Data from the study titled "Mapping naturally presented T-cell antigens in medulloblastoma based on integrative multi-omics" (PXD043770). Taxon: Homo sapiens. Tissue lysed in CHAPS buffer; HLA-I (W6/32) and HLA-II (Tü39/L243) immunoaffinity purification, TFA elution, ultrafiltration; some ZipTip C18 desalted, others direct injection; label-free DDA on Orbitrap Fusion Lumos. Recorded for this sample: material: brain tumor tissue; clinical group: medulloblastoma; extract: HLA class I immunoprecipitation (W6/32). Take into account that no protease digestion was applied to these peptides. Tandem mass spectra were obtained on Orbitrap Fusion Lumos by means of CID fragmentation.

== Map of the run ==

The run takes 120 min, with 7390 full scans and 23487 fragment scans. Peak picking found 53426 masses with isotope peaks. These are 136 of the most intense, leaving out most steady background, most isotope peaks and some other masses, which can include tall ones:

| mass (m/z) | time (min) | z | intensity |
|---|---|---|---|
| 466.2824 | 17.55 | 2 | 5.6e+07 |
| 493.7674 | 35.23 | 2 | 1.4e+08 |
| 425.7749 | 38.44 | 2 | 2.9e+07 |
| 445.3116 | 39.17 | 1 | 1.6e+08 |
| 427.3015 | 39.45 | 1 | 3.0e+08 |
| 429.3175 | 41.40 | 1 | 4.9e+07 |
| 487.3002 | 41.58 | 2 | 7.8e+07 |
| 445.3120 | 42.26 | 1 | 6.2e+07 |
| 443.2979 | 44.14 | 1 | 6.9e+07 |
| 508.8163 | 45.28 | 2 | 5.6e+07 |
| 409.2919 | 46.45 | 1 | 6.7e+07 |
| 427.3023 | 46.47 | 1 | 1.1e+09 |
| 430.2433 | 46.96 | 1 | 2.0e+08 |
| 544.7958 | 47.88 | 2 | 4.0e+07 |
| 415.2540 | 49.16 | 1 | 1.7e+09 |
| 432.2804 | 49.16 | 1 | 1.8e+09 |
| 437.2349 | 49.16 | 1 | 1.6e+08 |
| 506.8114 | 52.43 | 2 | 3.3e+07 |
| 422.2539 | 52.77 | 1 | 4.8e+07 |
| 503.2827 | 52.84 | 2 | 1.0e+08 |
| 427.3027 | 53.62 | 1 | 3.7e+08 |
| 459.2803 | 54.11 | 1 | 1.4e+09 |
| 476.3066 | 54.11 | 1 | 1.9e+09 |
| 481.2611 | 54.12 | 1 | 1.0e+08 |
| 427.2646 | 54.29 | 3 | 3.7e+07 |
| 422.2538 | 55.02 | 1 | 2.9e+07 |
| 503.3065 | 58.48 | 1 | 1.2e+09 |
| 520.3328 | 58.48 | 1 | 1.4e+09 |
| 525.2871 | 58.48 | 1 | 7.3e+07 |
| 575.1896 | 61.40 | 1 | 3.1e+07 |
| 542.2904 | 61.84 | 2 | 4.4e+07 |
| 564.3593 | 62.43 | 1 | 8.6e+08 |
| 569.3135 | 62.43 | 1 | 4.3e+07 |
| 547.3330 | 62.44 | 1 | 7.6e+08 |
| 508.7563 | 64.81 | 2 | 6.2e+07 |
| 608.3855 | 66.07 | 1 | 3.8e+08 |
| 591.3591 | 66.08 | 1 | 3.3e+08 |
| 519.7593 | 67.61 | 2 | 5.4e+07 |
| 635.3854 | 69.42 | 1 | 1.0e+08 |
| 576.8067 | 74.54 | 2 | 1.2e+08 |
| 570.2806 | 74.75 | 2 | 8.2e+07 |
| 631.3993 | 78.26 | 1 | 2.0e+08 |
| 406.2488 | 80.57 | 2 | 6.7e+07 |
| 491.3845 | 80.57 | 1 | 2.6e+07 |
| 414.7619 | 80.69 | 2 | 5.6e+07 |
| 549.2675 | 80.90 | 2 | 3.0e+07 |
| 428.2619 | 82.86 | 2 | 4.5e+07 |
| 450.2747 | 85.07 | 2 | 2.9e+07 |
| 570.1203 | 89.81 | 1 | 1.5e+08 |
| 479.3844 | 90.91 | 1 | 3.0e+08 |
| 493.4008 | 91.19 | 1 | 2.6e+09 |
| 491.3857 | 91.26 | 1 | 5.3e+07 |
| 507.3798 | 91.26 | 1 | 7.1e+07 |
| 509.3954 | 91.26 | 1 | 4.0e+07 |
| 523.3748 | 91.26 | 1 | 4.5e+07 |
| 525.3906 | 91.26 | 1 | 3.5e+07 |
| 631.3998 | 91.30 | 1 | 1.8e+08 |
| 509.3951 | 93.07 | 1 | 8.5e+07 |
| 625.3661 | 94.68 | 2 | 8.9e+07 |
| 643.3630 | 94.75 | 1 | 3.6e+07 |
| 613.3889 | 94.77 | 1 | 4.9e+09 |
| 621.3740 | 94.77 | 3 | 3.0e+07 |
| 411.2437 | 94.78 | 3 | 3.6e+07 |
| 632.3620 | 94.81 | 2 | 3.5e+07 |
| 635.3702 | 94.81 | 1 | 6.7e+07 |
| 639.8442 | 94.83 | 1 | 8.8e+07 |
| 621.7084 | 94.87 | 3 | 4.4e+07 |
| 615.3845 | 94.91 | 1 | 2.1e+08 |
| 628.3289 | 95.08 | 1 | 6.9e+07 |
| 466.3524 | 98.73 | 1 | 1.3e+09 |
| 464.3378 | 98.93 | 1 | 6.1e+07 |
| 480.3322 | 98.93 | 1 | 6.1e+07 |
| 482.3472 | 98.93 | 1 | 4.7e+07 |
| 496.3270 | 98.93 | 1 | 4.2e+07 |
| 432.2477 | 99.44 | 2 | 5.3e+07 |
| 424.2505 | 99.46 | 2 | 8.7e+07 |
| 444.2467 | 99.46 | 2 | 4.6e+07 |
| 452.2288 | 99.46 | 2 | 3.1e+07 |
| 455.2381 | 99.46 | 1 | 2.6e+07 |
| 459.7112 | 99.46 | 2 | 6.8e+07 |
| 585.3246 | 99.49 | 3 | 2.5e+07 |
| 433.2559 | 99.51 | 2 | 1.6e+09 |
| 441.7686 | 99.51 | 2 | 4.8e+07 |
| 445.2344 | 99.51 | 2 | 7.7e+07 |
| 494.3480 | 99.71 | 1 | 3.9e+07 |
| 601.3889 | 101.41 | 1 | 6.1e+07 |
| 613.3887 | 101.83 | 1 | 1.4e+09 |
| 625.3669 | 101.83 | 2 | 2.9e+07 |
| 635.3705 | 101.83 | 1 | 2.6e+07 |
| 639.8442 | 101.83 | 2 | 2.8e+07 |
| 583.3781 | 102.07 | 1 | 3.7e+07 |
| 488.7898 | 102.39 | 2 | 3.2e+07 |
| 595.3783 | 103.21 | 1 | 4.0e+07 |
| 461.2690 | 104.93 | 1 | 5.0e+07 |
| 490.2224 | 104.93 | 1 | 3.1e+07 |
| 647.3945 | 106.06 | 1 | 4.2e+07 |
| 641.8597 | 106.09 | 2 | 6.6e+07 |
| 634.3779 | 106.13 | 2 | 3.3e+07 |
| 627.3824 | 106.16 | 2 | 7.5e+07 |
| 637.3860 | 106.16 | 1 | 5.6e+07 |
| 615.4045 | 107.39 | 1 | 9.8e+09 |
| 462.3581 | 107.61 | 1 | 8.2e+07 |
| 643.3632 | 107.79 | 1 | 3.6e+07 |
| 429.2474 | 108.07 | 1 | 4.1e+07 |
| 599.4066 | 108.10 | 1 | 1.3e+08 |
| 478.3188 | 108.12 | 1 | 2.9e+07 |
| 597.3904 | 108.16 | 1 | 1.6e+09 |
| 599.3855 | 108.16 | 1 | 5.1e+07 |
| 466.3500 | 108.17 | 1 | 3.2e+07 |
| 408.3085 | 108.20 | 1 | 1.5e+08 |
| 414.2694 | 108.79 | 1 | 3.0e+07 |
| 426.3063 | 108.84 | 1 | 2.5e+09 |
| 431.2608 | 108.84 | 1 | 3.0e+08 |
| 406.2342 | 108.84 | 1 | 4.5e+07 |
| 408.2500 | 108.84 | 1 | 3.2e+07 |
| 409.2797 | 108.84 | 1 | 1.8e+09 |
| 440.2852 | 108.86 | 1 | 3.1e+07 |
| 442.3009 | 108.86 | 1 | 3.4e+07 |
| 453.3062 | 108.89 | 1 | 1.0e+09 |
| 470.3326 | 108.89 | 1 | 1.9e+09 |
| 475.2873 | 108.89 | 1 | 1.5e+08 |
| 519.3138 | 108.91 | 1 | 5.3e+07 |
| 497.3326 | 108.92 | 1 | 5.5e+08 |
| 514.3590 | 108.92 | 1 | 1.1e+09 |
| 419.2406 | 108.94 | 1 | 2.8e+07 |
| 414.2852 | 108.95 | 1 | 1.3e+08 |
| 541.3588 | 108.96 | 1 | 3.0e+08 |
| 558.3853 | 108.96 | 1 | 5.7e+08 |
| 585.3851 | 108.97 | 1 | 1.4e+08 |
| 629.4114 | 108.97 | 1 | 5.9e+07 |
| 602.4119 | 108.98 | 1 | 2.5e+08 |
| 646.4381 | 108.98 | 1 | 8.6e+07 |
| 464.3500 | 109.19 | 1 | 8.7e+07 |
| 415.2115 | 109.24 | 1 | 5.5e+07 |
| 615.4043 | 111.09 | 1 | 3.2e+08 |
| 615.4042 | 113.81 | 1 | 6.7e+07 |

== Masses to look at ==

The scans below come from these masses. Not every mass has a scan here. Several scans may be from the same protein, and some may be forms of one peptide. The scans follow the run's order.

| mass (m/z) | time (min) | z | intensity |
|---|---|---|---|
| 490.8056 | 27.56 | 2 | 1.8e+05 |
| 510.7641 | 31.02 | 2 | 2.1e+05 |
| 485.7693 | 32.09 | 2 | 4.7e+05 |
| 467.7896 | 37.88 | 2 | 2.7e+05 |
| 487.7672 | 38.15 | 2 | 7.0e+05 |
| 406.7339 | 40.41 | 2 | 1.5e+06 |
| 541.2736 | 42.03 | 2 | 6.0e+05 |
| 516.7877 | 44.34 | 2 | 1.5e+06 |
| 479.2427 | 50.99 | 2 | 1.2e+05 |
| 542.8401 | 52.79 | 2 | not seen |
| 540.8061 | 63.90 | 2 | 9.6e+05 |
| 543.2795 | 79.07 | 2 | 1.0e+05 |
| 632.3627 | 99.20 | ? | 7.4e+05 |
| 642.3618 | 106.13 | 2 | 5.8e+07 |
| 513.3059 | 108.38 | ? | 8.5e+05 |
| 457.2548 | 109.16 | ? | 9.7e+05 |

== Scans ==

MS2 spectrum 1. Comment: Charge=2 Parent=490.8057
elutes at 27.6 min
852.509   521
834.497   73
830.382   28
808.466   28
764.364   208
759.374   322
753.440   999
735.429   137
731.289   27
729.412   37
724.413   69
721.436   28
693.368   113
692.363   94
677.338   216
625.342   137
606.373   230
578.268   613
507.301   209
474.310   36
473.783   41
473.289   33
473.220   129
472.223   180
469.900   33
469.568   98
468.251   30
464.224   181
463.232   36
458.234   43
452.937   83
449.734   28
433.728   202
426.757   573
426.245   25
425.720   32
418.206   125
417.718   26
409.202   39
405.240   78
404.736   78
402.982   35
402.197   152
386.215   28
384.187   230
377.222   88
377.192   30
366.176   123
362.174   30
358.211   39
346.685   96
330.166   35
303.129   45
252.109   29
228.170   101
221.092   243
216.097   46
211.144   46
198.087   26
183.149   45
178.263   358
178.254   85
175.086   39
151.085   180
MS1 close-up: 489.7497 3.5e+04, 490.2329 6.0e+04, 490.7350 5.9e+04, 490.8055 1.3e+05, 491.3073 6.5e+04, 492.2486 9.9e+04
Proposed peptide: KVFVGRFK
Chance of being right: 0.99
From: Polyadenylate-binding protein 1 (PABPC1, P11940) (or a close relative)
Marked peaks: 211.144 [b2-NH3], 228.170 [b2], 358.211 [b3-NH3], 377.222 [y6^2], 426.757 [y7^2], 474.310 [b4], 507.301 [y4], 606.373 [y5], 753.440 [y6], 834.497 [b7], 852.509 [y7]

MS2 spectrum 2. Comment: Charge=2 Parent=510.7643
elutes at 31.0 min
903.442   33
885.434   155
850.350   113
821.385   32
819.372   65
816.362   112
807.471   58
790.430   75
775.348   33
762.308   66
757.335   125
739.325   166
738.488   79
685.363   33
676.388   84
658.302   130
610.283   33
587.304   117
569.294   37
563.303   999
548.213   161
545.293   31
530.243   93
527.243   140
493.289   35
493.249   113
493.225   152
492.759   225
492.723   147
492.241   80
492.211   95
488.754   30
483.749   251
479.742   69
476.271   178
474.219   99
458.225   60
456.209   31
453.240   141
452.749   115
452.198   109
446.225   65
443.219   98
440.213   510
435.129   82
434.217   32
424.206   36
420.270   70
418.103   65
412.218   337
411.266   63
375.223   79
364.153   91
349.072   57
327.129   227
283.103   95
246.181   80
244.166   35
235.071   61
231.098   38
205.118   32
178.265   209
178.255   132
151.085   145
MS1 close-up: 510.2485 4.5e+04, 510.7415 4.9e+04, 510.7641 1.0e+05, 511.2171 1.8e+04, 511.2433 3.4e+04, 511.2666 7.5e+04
Proposed peptide: ETNLSTEKV
Chance of being right: 0.99
From: Kinesin-like protein KIF1B (KIF1B, O60333)
Marked peaks: 231.098 [b2], 246.181 [y2], 327.129 [b3-H2O], 375.223 [y3], 440.213 [b4-H2O], 443.219 [b8-H2O^2], 446.225 [int STEK], 458.225 [b4], 476.271 [y4], 527.243 [b5-H2O], 545.293 [y5-H2O], 563.303 [y5], 676.388 [y6], 757.335 [b7-H2O], 775.348 [b7], 790.430 [y7], 885.434 [b8-H2O], 903.442 [b8]

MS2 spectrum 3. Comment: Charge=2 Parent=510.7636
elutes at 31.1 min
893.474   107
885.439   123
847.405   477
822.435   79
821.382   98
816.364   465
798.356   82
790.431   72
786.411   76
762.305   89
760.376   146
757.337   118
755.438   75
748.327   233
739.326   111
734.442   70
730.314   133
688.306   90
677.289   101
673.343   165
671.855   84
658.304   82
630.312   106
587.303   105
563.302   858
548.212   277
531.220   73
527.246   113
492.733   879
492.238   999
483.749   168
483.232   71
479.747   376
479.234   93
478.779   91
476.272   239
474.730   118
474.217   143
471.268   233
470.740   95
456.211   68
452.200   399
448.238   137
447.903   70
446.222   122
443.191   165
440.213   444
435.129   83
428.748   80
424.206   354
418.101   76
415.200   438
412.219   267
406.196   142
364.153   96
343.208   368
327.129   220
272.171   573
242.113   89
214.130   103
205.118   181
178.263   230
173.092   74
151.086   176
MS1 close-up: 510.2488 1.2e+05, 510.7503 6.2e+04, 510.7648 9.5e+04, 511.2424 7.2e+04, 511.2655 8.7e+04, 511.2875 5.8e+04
Same precursor as scan 2 and at about the same time. Recurring here: scan 2's y4, y5 and y7.
Proposed peptide: ETNLSTEKV
Chance of being right: 0.90
From: Kinesin-like protein KIF1B (KIF1B, O60333)
Marked peaks: 327.129 [b3-H2O], 440.213 [b4-H2O], 476.272 [y4], 527.246 [b5-H2O], 563.302 [y5], 757.337 [b7-H2O], 790.431 [y7], 885.439 [b8-H2O]

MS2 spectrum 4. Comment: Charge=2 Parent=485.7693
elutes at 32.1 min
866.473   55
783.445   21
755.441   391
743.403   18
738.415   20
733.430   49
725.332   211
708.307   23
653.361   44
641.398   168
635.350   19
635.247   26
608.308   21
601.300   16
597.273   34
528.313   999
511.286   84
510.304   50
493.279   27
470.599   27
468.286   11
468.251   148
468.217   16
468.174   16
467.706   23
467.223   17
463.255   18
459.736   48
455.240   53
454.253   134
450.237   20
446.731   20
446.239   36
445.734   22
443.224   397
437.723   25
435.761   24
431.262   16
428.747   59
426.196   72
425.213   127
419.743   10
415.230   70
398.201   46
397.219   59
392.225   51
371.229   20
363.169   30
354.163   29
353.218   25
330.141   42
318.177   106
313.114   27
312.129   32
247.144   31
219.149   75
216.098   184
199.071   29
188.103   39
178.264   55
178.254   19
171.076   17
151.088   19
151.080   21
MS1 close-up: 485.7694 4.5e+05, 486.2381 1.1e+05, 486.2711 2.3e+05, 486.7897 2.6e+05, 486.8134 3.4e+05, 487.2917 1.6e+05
Proposed peptide: NTNIPIGNK
Chance of being right: 0.99
From: Ubiquitin carboxyl-terminal hydrolase 34 (USP34, Q70CQ2)
Marked peaks: 188.103 [a2], 199.071 [b2-NH3], 216.098 [b2], 312.129 [b3-H2O], 313.114 [b3-NH3], 318.177 [y3], 330.141 [b3], 415.230 [a4], 419.743 [y8-H2O^2], 425.213 [b4-H2O], 426.196 [b4-NH3], 428.747 [y8^2], 431.262 [y4], 443.224 [b4], 511.286 [y5-NH3], 528.313 [y5], 635.350 [b6-H2O], 641.398 [y6], 653.361 [b6], 738.415 [y7-NH3], 755.441 [y7]

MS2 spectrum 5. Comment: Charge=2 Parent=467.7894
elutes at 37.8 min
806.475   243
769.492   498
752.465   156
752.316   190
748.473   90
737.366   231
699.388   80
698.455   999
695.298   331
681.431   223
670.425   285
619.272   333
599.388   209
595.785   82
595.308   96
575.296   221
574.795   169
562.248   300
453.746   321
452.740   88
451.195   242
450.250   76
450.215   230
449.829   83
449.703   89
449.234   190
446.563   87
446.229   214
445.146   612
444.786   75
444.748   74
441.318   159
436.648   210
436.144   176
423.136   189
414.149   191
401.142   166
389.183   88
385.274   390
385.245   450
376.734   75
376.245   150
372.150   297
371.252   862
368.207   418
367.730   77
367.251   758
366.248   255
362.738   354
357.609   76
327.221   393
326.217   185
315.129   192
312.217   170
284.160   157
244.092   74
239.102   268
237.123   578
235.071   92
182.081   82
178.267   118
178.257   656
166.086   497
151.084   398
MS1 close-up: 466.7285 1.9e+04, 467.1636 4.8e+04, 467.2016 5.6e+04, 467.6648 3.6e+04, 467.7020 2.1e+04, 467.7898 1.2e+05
Proposed peptide: KAKISAVAF
Chance of being right: 0.99
From: Protein zyg-11 homolog B (ZYG11B, Q9C0D3)
Marked peaks: 166.086 [y1], 237.123 [y2], 376.245 [b8-H2O^2], 376.734 [b8-NH3^2], 385.245 [b8^2], 441.318 [b4], 599.388 [b6], 681.431 [b7-NH3], 698.455 [b7], 752.465 [b8-NH3], 769.492 [b8], 806.475 [y8]

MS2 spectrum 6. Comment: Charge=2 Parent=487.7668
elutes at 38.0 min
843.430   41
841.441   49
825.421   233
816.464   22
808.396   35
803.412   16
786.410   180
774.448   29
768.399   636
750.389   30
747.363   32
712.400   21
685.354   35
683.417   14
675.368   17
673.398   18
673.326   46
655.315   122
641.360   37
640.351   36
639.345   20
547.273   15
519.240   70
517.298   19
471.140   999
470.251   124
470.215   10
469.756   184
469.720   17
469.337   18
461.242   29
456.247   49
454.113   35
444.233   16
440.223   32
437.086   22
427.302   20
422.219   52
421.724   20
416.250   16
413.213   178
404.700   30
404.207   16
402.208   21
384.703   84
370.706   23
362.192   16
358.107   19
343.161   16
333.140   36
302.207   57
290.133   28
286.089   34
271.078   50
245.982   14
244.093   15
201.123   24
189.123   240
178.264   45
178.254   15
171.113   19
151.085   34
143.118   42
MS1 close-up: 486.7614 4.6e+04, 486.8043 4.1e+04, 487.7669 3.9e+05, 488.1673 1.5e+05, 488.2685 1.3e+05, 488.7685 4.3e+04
Proposed peptide: EATRTNIGI
Chance of being right: 0.99
From: Rho GTPase-activating protein 29 (ARHGAP29, Q52LW3)
Marked peaks: 171.113 [y2-H2O], 189.123 [y2], 302.207 [y3], 384.703 [b7-H2O^2], 413.213 [b8-H2O^2], 416.250 [y4], 422.219 [b8^2], 440.223 [b4-H2O], 517.298 [y5], 655.315 [b6-H2O], 673.326 [b6], 673.398 [y6], 768.399 [b7-H2O], 774.448 [y7], 786.410 [b7], 825.421 [b8-H2O], 843.430 [b8]

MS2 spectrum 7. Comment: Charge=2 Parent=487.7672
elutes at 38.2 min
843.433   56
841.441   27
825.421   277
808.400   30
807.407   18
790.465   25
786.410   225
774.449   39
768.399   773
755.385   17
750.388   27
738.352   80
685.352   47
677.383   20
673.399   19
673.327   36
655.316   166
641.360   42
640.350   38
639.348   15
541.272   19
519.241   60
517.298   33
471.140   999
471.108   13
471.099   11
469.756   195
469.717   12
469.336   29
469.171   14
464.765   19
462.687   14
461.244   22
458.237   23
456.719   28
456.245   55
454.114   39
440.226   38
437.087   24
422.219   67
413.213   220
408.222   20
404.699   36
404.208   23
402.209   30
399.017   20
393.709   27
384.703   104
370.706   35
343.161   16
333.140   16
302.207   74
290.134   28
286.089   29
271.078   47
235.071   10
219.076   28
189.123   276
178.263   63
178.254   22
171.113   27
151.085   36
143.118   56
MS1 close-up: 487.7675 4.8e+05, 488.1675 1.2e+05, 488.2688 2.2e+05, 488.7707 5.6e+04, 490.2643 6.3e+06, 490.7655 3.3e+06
The same precursor as scan 6 and at about the same time. Recurring here: scan 6's b7, b8, b8^2, y2, y3, y5, y6 and y7.
Proposed peptide: EATRTNIGI
Chance of being right: 0.99
From: Rho GTPase-activating protein 29 (ARHGAP29, Q52LW3)
Marked peaks: 171.113 [y2-H2O], 189.123 [y2], 302.207 [y3], 384.703 [b7-H2O^2], 393.709 [b7^2], 413.213 [b8-H2O^2], 422.219 [b8^2], 440.226 [b4-H2O], 458.237 [b4], 517.298 [y5], 541.272 [b5-H2O], 655.316 [b6-H2O], 673.327 [b6], 673.399 [y6], 768.399 [b7-H2O], 774.449 [y7], 786.410 [b7], 825.421 [b8-H2O], 843.433 [b8]

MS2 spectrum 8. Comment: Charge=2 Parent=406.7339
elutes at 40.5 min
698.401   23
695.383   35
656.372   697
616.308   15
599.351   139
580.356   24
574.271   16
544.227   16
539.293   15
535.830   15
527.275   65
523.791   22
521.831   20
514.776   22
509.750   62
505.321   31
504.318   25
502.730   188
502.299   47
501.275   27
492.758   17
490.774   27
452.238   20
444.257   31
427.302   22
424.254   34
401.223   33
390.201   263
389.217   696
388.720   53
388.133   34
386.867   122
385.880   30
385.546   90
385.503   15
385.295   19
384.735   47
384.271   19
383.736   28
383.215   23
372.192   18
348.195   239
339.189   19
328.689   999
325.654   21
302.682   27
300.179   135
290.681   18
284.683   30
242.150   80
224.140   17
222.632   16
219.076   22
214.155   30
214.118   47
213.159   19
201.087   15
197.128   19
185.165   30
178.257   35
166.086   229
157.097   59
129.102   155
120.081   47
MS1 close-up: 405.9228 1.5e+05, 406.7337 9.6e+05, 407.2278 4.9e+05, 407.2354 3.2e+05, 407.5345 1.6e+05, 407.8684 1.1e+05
Proposed peptide: GVGPIRDV
Chance of being right: 0.99
From: Trafficking protein particle complex subunit 1 (TRAPPC1, Q9Y5R8)
Marked peaks: 129.102 [a2], 157.097 [b2], 214.118 [b3], 290.681 [b6^2], 300.179 [y5^2], 328.689 [y6^2], 339.189 [b7-H2O^2], 348.195 [b7^2], 389.217 [y3], 424.254 [b5], 502.299 [y4], 580.356 [b6], 599.351 [y5], 656.372 [y6], 695.383 [b7]

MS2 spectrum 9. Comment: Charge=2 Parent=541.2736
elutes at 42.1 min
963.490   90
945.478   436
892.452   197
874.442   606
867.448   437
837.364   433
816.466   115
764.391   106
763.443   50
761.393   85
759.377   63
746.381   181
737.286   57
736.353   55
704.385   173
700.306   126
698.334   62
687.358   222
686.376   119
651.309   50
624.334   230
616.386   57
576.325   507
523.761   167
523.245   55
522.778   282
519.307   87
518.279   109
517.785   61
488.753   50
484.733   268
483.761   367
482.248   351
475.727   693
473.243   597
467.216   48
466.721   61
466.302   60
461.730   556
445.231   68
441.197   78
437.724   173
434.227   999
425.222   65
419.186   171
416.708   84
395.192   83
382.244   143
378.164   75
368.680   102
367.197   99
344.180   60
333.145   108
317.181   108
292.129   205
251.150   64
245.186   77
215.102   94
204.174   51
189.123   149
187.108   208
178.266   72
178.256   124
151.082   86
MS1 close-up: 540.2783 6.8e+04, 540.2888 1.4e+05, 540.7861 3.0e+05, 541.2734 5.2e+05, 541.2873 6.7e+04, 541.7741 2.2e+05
Proposed peptide: DVYQGHHLL
Chance of being right: 0.99
From: Laminin subunit gamma-3 (LAMC3, Q9Y6N6)
Marked peaks: 187.108 [a2], 215.102 [b2], 245.186 [y2], 251.150 [int HL], 292.129 [int YQ], 344.180 [y6-NH3^2], 378.164 [b3], 382.244 [y3], 419.186 [b7^2], 434.227 [y7^2], 445.231 [int GHHL], 466.721 [b8-H2O^2], 467.216 [b8-NH3^2], 475.727 [b8^2], 483.761 [y8^2], 519.307 [y4], 576.325 [y5], 687.358 [y6-NH3], 700.306 [b6], 704.385 [y6], 837.364 [b7], 867.448 [y7]

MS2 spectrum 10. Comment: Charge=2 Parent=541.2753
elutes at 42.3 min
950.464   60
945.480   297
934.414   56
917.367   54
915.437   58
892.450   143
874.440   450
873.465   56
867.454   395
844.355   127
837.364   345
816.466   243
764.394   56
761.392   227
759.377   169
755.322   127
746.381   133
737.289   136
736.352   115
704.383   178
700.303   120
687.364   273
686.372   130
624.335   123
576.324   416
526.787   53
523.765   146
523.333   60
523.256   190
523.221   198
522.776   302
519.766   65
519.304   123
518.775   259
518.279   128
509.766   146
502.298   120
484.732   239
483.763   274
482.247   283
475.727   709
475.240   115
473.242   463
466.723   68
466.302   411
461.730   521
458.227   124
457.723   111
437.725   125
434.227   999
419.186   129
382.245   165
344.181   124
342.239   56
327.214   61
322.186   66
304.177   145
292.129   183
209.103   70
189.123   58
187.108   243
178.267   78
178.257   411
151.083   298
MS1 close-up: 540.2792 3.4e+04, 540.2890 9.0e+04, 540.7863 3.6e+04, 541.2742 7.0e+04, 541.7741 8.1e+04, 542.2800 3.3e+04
Same precursor as scan 9 and at about the same time. The peaks in common include scan 9's b8^2, y3, y4, y5, y6, y7, y7^2 and y8^2.
Proposed peptide: DVYQGHHLL
Chance of being right: 0.99
From: Laminin subunit gamma-3 (LAMC3, Q9Y6N6)
Marked peaks: 187.108 [a2], 344.181 [y6-NH3^2], 382.245 [y3], 419.186 [b7^2], 434.227 [y7^2], 466.723 [b8-H2O^2], 475.727 [b8^2], 483.763 [y8^2], 519.304 [y4], 576.324 [y5], 687.364 [y6-NH3], 700.303 [b6], 704.383 [y6], 837.364 [b7], 867.454 [y7]

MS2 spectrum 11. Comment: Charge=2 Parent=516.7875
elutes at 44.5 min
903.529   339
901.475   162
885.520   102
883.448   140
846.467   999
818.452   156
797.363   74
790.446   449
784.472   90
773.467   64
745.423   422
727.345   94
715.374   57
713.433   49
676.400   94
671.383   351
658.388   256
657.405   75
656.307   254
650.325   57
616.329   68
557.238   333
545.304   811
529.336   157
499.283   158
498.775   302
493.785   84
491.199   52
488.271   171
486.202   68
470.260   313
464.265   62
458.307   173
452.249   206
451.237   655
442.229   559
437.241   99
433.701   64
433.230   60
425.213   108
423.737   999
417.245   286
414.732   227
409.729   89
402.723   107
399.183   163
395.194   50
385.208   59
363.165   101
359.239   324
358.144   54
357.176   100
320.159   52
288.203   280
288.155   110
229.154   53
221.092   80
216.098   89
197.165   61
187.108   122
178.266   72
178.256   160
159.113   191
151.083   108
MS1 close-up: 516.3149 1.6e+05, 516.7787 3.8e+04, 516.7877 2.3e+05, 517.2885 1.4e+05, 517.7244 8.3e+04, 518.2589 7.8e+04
Proposed peptide: SVTSIQERI
Chance of being right: 0.99
From: Kinesin-like protein KIF1B (KIF1B, O60333)
Marked peaks: 159.113 [a2], 187.108 [b2], 288.155 [b3], 288.203 [y2], 357.176 [b4-H2O], 414.732 [y7-H2O^2], 417.245 [y3], 423.737 [y7^2], 451.237 [b8^2], 464.265 [y8-H2O^2], 470.260 [b5-H2O], 488.271 [b5], 545.304 [y4], 616.329 [b6], 658.388 [y5], 745.423 [y6], 846.467 [y7], 901.475 [b8]

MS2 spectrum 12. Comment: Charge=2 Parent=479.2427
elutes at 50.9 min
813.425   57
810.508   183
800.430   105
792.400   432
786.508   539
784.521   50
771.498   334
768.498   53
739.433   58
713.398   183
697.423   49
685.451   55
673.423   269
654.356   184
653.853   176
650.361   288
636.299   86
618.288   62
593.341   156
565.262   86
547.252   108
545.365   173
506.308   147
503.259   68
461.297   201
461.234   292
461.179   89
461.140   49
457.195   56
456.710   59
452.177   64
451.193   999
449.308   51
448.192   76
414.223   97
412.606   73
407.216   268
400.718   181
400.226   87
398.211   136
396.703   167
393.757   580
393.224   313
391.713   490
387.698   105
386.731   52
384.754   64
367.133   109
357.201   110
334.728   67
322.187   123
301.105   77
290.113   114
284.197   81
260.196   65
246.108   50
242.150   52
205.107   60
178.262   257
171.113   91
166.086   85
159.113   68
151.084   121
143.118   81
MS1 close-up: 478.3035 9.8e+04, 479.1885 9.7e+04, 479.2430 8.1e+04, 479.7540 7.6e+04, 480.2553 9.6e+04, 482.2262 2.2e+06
Proposed peptide: GSYGSLARF
Chance of being right: 0.99
From: Proteasome subunit beta type-4 (PSMB4, P28070)
Marked peaks: 166.086 [y1], 290.113 [b3-H2O], 322.187 [y2], 387.698 [b8-H2O^2], 393.224 [y3], 396.703 [b8^2], 398.211 [y7-H2O^2], 407.216 [y7^2], 452.177 [b5], 506.308 [y4], 547.252 [b6-H2O], 565.262 [b6], 593.341 [y5], 618.288 [b7-H2O], 636.299 [b7], 650.361 [y6], 792.400 [b8], 813.425 [y7]

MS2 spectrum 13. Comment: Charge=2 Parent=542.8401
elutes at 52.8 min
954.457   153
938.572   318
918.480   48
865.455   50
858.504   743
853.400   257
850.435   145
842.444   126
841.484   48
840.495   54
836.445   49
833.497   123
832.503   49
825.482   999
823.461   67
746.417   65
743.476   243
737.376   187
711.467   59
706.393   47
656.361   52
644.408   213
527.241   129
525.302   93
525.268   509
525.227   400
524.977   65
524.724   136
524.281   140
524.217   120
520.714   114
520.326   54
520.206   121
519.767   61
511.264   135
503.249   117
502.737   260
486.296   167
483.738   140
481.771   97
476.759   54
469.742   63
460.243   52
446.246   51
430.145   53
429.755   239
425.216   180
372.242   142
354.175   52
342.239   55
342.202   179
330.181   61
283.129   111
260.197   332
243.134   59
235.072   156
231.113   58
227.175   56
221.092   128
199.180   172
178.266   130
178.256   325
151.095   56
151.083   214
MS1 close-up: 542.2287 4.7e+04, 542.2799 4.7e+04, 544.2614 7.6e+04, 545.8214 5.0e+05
Proposed peptide: ILDVVRELK
Chance of being right: 0.95
From: Protein zyg-11 homolog B (ZYG11B, Q9C0D3)
Marked peaks: 199.180 [a2], 227.175 [b2], 260.197 [y2], 342.202 [b3], 372.242 [y6^2], 429.755 [y7^2], 486.296 [y8^2], 644.408 [y5], 743.476 [y6], 825.482 [b7], 840.495 [y7-H2O], 841.484 [y7-NH3], 858.504 [y7], 938.572 [b8]

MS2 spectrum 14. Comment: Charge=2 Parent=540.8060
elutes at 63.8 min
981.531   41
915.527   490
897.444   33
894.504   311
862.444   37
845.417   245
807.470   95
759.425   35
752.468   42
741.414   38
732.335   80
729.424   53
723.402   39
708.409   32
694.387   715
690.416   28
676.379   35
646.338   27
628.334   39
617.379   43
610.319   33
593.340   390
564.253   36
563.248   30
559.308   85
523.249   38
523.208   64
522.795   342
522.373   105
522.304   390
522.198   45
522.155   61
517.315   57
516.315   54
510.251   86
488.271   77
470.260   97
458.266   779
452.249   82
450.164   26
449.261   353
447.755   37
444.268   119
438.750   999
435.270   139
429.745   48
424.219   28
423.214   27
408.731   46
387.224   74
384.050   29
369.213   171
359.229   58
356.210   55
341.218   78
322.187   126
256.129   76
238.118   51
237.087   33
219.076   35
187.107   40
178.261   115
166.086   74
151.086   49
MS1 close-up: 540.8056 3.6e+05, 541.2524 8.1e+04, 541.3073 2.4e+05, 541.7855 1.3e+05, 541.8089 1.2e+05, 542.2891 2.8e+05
Proposed peptide: VSSITASLRF
Chance of being right: 0.99
From: Tubulin alpha-1A chain (TUBA1A, Q71U36) (or a close relative)
Marked peaks: 166.086 [y1], 187.107 [b2], 256.129 [b3-H2O], 322.187 [y2], 359.229 [a4], 369.213 [b4-H2O], 387.224 [b4], 435.270 [y3], 438.750 [y8-H2O^2], 447.755 [y8^2], 449.261 [b9-H2O^2], 458.266 [b9^2], 470.260 [b5-H2O], 488.271 [b5], 522.304 [y4], 559.308 [b6], 593.340 [y5], 628.334 [b7-H2O], 646.338 [b7], 676.379 [y6-H2O], 694.387 [y6], 741.414 [b8-H2O], 759.425 [b8], 807.470 [y7], 894.504 [y8], 915.527 [b9], 981.531 [y9]

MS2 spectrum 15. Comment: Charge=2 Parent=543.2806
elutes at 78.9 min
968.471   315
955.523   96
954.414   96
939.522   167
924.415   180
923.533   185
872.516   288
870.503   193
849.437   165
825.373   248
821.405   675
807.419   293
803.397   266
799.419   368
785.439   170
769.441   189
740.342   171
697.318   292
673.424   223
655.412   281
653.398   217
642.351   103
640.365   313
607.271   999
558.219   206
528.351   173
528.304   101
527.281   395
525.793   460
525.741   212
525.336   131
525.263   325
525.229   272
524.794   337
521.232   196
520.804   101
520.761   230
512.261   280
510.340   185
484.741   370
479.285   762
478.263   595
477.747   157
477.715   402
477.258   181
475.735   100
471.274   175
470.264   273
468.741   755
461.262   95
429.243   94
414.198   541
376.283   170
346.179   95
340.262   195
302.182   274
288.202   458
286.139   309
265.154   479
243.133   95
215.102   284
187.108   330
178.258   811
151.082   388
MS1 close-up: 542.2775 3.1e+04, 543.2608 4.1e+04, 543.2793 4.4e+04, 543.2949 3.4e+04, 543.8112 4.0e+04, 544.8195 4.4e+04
Proposed peptide: EAATAYTIFV
Chance of being right: 0.90
From: Stabilin-1 (STAB1, Q9NY15)
Marked peaks: 265.154 [y2], 479.285 [y4], 607.271 [b6], 642.351 [y5], 803.397 [b8-H2O], 821.405 [b8], 968.471 [b9]

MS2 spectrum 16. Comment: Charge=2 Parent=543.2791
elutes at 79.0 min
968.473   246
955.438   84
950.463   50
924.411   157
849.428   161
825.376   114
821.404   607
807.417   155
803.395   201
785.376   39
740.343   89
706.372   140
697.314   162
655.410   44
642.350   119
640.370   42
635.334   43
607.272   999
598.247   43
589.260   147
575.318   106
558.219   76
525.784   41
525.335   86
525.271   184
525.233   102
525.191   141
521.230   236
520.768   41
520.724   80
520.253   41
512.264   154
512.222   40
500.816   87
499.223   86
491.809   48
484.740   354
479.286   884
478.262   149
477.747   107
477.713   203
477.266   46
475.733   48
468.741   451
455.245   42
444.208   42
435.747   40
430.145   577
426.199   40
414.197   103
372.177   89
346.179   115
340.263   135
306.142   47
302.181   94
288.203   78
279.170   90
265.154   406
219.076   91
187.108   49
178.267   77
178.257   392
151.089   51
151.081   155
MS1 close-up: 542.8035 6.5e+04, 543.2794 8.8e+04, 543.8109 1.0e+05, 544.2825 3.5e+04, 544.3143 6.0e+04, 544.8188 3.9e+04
The same precursor as scan 15 and at about the same time. Recurring here: scan 15's b6, b8, b9, y2, y4 and y5.
Proposed peptide: EAATAYTIFV
Chance of being right: 0.90
From: Stabilin-1 (STAB1, Q9NY15)
Marked peaks: 265.154 [y2], 426.199 [b5-H2O], 444.208 [b5], 479.286 [y4], 525.271 [int YTIF], 589.260 [b6-H2O], 607.272 [b6], 642.350 [y5], 803.395 [b8-H2O], 821.404 [b8], 950.463 [b9-H2O], 968.473 [b9]

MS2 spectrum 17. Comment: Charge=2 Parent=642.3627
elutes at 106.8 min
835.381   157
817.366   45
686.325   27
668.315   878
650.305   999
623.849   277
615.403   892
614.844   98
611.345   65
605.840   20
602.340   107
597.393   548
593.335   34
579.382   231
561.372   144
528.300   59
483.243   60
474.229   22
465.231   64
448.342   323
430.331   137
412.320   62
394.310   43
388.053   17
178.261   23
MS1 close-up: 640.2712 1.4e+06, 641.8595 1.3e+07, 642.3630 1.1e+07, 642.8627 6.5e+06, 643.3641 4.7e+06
Proposed peptide: none found

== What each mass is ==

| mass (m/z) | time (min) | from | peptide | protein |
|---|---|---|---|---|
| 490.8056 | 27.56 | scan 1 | KVFVGRFK | PABPC1 (or a close relative) |
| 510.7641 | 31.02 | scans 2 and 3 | ETNLSTEKV | KIF1B |
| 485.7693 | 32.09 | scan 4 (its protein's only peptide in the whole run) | NTNIPIGNK | USP34 (rests on one peptide) |
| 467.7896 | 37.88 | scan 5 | KAKISAVAF | ZYG11B |
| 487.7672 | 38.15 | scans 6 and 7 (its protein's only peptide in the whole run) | EATRTNIGI | ARHGAP29 (rests on one peptide) |
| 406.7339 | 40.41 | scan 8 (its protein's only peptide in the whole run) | GVGPIRDV | TRAPPC1 (rests on one peptide) |
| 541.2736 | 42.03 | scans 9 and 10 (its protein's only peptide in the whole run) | DVYQGHHLL | LAMC3 (rests on one peptide) |
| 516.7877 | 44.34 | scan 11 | SVTSIQERI | KIF1B |
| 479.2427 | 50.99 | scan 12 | GSYGSLARF | PSMB4 |
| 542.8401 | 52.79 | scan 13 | ILDVVRELK | ZYG11B |
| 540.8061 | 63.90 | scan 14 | VSSITASLRF | TUBA1A (or a close relative) |
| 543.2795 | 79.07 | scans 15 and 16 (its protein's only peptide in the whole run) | EAATAYTIFV | STAB1 (rests on one peptide) |
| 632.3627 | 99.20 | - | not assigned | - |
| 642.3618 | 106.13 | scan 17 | not assigned | - |
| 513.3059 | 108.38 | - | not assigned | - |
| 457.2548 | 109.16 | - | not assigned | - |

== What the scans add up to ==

- Scans 2, 3 and 11: 2 peptides of Kinesin-like protein KIF1B (KIF1B, O60333). These scans cover residues 233-241 and 456-464 of its 1816 residues.
- Scans 5 and 13: 2 peptides of Protein zyg-11 homolog B (ZYG11B, Q9C0D3). These scans cover residues 90-98 and 229-237 of its 744 residues.